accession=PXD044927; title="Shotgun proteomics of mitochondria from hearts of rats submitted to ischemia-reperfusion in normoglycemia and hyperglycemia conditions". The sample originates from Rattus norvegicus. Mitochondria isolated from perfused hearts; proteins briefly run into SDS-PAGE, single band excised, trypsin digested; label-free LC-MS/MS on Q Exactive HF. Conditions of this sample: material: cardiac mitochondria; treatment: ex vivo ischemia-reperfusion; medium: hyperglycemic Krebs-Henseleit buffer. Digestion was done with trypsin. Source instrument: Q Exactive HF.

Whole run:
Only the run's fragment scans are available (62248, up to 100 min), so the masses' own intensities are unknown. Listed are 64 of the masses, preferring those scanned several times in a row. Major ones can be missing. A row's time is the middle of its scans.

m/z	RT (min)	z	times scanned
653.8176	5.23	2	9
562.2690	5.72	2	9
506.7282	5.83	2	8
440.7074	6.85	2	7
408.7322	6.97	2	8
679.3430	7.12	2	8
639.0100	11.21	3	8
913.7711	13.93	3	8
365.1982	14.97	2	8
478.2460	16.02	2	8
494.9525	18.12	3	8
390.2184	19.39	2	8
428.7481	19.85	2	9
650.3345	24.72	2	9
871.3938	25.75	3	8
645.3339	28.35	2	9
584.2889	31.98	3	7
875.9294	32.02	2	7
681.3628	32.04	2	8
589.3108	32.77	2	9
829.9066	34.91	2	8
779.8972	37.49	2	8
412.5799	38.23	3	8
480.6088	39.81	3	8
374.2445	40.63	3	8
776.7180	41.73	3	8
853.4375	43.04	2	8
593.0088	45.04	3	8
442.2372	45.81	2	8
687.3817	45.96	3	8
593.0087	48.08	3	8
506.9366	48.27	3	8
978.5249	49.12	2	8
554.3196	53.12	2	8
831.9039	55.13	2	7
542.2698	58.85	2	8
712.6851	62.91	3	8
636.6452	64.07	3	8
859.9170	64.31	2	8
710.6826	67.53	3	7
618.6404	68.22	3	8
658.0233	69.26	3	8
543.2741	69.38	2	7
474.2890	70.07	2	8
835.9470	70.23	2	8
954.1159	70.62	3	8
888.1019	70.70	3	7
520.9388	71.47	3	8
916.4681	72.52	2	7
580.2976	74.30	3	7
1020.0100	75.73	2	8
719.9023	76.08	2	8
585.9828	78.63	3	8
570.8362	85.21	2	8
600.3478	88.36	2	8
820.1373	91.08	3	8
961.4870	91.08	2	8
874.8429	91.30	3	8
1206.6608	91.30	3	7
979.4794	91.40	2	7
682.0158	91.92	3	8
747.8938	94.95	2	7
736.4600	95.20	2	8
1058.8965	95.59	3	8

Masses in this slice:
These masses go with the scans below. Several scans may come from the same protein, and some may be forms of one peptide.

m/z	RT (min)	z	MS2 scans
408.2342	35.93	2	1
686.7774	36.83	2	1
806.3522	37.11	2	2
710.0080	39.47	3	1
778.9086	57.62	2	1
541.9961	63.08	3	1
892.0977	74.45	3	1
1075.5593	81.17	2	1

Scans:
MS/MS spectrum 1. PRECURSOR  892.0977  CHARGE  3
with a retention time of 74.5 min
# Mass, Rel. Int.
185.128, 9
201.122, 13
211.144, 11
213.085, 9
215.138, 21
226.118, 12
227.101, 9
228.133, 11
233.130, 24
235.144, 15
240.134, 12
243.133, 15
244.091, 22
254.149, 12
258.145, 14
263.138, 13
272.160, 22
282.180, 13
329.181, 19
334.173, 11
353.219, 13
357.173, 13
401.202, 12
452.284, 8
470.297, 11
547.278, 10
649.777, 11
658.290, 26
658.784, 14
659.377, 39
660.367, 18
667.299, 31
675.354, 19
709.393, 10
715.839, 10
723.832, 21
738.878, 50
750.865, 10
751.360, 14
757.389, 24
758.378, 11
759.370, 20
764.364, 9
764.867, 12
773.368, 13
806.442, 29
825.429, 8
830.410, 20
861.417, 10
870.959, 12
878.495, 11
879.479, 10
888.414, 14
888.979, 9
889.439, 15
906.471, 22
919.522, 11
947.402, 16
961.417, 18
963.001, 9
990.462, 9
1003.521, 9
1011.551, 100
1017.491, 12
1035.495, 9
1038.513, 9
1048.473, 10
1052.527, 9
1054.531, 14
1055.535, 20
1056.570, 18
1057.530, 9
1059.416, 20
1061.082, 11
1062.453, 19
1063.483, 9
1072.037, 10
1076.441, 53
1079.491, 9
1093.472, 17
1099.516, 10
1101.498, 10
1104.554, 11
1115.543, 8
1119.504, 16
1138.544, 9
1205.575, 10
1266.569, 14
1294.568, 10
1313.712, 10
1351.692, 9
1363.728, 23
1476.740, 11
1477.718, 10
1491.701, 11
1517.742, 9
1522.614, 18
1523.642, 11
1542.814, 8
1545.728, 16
What each peak is: none
Proposed sequence: no peptide assigned

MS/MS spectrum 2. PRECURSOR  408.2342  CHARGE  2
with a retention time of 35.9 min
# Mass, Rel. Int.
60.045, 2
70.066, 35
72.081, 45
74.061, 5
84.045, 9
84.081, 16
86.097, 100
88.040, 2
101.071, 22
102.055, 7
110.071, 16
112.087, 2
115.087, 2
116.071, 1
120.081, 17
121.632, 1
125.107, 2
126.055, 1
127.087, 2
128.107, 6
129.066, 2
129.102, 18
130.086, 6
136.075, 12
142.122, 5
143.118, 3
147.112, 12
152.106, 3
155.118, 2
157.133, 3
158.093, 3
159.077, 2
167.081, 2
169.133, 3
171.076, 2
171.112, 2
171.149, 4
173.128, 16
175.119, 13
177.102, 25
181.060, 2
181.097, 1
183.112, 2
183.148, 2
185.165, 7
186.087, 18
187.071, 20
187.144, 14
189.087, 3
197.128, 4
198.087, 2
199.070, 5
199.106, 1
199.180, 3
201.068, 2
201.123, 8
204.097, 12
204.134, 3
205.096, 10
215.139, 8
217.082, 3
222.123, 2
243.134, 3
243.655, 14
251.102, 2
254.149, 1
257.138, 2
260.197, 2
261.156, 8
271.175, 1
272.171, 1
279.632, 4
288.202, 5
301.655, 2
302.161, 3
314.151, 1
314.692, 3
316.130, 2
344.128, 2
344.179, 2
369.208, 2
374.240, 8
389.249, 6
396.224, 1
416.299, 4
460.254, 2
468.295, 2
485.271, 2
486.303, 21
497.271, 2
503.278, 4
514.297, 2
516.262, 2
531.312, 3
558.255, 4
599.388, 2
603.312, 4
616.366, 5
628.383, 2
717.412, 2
What each peak is:
imm. S	60.05
imm. P	70.07
imm. T	74.06
imm. E-H2O	84.05
imm. L/I	86.10
a1	102.06
imm. R-NH3	112.09
y1-NH3	158.09
y1	175.12
a2	189.09
b2-H2O	199.07
b2	217.08
y4++	243.66
y2-NH3	271.18
y2	288.20
y3	389.25
y4-H2O	468.30
y4	486.30
y5	599.39
Proposed sequence: ESLPTLR
Confidence: 0.80

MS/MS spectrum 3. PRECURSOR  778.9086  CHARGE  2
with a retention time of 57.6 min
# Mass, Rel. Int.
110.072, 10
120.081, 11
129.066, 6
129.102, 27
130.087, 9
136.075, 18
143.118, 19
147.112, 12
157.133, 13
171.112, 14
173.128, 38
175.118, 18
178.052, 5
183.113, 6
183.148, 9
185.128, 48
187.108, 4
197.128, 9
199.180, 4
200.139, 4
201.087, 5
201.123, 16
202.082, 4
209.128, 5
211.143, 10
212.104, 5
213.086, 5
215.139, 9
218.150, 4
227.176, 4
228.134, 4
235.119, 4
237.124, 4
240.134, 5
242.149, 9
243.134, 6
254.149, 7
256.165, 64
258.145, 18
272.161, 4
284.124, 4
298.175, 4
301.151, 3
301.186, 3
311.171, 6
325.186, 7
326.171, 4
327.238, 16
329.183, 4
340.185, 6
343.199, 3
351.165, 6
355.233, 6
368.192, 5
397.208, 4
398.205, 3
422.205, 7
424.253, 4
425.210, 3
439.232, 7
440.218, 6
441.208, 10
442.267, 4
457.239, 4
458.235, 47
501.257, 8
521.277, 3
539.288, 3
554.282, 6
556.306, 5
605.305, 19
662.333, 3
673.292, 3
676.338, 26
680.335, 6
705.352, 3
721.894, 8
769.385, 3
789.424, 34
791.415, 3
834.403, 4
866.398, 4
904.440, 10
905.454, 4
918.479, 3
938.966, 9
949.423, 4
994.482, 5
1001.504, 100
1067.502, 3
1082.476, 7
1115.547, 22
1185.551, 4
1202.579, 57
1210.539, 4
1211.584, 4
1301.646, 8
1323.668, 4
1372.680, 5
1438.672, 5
What each peak is:
imm. F	120.08
internal-AV-CO	143.12
a2	157.13
internal-AV	171.11
y1	175.12
b2	185.13
internal-VS	187.11
internal-SN	202.08
internal-NP	212.10
internal-PD	213.09
internal-AVS-H2O	240.13
internal-AAV	242.15
b3	256.17
internal-AVS	258.15
internal-PGE	284.12
internal-VSN	301.15
internal-PDI	326.17
a4	327.24
internal-AAVS	329.18
b4	355.23
internal-PDIA	397.21
internal-VSNP	398.21
b5-H2O	424.25
y4-NH3	441.21
b5	442.27
y4	458.24
y9++	501.26
b6	556.31
y5	605.31
y6	676.34
y7	789.42
y9	1001.50
y10	1115.55
y11-NH3	1185.55
y11	1202.58
y12	1301.65
y13	1372.68
Proposed sequence: IAAVSNPDIAFPGER
Confidence: 0.99

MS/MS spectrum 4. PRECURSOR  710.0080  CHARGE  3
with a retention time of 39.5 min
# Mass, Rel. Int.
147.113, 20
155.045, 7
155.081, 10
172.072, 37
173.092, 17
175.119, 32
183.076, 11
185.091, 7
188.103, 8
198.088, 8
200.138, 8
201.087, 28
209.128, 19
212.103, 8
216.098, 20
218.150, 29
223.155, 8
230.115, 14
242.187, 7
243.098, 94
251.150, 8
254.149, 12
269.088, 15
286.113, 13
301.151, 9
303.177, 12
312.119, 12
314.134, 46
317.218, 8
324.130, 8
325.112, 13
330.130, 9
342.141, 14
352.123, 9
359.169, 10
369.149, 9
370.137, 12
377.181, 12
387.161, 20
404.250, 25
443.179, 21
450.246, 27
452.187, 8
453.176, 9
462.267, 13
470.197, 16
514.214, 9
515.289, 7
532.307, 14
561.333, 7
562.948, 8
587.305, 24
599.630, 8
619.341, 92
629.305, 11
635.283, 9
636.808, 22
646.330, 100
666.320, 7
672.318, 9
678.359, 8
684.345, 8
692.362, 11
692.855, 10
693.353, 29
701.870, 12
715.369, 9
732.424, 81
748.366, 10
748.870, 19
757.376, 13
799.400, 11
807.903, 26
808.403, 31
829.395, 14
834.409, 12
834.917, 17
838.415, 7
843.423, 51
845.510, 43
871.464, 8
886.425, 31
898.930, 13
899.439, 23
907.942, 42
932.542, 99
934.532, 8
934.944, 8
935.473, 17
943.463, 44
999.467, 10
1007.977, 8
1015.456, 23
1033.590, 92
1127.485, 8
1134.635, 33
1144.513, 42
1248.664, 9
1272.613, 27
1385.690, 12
What each peak is:
y1	175.12
b2	243.10
internal-ATQ	301.15
y2	303.18
internal-EAE-H2O	312.12
b3	314.13
internal-EAE	330.13
b4	443.18
y3	450.25
b5	514.21
y4	587.31
y16+++	629.31
y10++	636.81
y11-H2O++	684.35
y11++	693.35
y5	715.37
y12-H2O++	748.37
y12-NH3++	748.87
y12++	757.38
y13++	807.90
y13++ iso1	808.40
y14-H2O++	834.41
y14-NH3++	834.92
y14++	843.42
y7	886.43
y15-H2O++	898.93
y15-NH3++	899.44
y15++	907.94
y16-NH3++	934.94
y16++	943.46
y17-NH3++	999.47
y17++	1007.98
y9-NH3	1127.49
y9	1144.51
y10	1272.61
y11	1385.69
Proposed sequence: [Acetyl]-AEAEATQLKEEGNQHFQR
Confidence: 0.99
Likely co-fragmented peptide: GNNTTSLLSQSVAK, charge 2, m/z 710.38; its peaks: y1 147.11, b2 172.07, y2 218.15, b3 286.11, y3 317.22, b4 387.16, y4 404.25, y5 532.31, y6 619.34, y7 732.42, y8 845.51, y9 932.54, y10 1033.59, y11 1134.64

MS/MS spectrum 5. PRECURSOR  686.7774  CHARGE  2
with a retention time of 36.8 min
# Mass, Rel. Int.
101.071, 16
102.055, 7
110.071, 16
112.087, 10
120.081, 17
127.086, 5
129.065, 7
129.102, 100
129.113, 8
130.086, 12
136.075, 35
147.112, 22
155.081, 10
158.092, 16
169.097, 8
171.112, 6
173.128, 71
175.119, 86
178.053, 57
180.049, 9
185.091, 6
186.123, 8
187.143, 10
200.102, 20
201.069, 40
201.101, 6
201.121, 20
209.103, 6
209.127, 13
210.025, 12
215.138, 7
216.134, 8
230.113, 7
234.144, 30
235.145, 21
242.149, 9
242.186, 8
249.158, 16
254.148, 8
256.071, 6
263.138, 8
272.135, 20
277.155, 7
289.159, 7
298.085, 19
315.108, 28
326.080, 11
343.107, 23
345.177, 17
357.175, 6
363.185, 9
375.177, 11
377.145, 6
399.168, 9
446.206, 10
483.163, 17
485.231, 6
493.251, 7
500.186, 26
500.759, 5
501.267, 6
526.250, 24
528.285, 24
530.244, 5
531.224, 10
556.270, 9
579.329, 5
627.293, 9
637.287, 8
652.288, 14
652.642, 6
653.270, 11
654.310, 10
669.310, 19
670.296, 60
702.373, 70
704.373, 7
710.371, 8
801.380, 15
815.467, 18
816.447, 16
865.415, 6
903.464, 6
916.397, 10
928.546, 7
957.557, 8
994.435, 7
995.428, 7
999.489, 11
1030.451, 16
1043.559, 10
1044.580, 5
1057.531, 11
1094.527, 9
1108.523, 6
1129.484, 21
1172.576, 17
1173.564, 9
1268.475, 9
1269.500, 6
What each peak is:
imm. Q	101.07
imm. E	102.06
imm. F	120.08
y1-H2O	129.10
y1-NH3	130.09
imm. Y	136.08
y1	147.11
y2-H2O	216.13
y2	234.14
a2	315.11
b2-NH3	326.08
b2	343.11
y3-H2O	345.18
y3	363.19
y4	526.25
y5-NH3	637.29
y5	654.31
y6	801.38
y7	916.40
y8	1030.45
Proposed sequence: NC[Nethylmaleimide]NDFQYESK
Confidence: 0.99

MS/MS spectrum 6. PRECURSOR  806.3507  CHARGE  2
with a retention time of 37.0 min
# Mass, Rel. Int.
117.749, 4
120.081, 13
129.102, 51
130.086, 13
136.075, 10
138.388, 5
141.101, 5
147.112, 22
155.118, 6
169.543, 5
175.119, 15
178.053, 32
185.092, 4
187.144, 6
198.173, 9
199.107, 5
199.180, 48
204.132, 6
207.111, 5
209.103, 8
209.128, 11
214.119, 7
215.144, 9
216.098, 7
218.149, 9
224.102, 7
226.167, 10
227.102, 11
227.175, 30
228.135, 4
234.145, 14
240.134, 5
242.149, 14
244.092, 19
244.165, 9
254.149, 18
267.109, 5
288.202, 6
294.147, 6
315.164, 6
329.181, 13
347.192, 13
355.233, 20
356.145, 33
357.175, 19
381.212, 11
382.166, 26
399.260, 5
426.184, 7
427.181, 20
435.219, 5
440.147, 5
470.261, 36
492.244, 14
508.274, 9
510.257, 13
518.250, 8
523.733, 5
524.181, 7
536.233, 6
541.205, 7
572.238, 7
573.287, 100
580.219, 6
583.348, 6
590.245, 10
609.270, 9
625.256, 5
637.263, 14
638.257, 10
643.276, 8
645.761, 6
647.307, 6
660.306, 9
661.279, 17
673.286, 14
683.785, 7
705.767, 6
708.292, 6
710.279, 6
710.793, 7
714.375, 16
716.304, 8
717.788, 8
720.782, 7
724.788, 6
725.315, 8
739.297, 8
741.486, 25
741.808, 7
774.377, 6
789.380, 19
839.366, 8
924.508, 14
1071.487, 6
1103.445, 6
What each peak is: none
Proposed sequence: no peptide assigned

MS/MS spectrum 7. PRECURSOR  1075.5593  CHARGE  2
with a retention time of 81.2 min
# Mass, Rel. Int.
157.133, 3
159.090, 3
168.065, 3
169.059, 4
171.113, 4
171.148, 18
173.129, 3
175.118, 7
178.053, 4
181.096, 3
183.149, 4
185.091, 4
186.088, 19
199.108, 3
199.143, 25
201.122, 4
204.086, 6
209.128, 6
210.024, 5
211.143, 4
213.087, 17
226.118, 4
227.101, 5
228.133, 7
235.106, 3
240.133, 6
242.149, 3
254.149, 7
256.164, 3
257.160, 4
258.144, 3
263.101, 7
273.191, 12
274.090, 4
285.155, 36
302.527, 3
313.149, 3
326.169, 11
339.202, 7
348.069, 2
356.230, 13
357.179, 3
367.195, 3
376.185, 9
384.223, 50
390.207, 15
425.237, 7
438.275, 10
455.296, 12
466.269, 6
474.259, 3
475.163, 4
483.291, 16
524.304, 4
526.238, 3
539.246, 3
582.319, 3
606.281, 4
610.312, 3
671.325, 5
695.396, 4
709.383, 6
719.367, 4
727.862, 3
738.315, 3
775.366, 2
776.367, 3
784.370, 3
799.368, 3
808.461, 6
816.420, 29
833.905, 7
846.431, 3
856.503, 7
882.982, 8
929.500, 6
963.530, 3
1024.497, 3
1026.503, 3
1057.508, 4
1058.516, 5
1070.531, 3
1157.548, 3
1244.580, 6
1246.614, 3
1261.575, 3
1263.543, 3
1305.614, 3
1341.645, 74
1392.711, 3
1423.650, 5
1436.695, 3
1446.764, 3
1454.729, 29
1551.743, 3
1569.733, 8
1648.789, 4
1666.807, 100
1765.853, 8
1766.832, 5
What each peak is:
a2	171.15
y1	175.12
internal-LP-CO	183.15
internal-PS	185.09
internal-GQ	186.09
b2	199.14
internal-LP	211.14
internal-PD	213.09
internal-QV	228.13
b3	256.16
internal-VGQ	285.16
internal-PDL	326.17
a4	356.23
b4-NH3	367.20
b4	384.22
y3	390.21
internal-VPDL	425.24
a5	455.30
b5-NH3	466.27
b5	483.29
y5	606.28
y11++	671.33
y6	719.37
y12++	727.86
y13-H2O++	776.37
b8	808.46
y7	816.42
y14++	833.91
y8	929.50
y9	1157.55
y10	1244.58
y11	1341.65
y12-H2O	1436.70
y12	1454.73
y13-H2O	1551.74
y13	1569.73
y14-H2O	1648.79
y14	1666.81
y15	1765.85
Proposed sequence: VVGQVPDLPSC[Nethylmaleimide]LPLTDNTR selected as M+1
Confidence: 0.99

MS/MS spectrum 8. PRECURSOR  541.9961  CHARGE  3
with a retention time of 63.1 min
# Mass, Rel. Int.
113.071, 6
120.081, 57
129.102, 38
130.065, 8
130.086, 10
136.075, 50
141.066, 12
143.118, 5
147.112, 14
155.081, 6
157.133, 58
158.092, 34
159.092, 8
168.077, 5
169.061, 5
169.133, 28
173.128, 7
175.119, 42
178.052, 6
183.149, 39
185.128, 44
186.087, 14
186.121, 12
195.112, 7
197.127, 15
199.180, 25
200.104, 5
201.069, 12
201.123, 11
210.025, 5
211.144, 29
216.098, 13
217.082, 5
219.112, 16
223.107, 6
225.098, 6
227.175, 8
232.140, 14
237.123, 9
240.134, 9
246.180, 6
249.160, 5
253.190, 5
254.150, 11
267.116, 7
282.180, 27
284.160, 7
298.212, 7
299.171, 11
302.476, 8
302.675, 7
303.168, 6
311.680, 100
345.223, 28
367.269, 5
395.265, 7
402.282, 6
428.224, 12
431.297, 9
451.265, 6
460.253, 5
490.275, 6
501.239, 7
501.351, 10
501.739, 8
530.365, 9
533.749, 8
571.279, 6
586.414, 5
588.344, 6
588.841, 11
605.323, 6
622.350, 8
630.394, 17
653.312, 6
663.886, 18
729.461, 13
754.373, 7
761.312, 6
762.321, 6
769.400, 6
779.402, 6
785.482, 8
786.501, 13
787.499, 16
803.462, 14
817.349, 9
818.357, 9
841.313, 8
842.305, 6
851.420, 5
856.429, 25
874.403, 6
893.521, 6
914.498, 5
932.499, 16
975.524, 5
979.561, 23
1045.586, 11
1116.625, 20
What each peak is:
y1-H2O	129.10
y1-NH3	130.09
y1	147.11
a2	157.13
b2	185.13
y2	246.18
b3	298.21
a4	367.27
b4	395.27
y4	431.30
y5	530.37
y13++	663.89
y8	803.46
y9-H2O	914.50
y9	932.50
y10	1045.59
y11	1116.63
Proposed sequence: ALIPLALEGTDVGKVK
Confidence: 0.99
Likely co-fragmented peptide: QGIFPVSYVEVVKR, charge 3, m/z 540.98; its peaks: y1 175.12, b2 186.09, b3 299.17, y3 402.28, y4 501.35, y5 630.39, y6 729.46, y8 979.56

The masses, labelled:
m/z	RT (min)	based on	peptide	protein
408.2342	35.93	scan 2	ESLPTLR (uncertain)	Dnm2, if the peptide is right
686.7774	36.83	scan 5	NC[Nethylmaleimide]NDFQYESK	Ywhah
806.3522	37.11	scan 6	no label	-
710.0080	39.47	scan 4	[Acetyl]-AEAEATQLKEEGNQHFQR	Unc45b
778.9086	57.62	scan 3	IAAVSNPDIAFPGER	Unc45b
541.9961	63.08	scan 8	ALIPLALEGTDVGKVK	Unc45b
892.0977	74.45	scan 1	no label	-
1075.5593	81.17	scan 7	VVGQVPDLPSC[Nethylmaleimide]LPLTDNTR selected as M+1	Unc45b

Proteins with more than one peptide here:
- Scans 3, 4, 7 and 8: 4 peptides of Protein unc-45 homolog B (Unc45b, D4A8U9). These scans cover residues 2-19, 334-352, 676-691 and 699-713 of its 929 residues.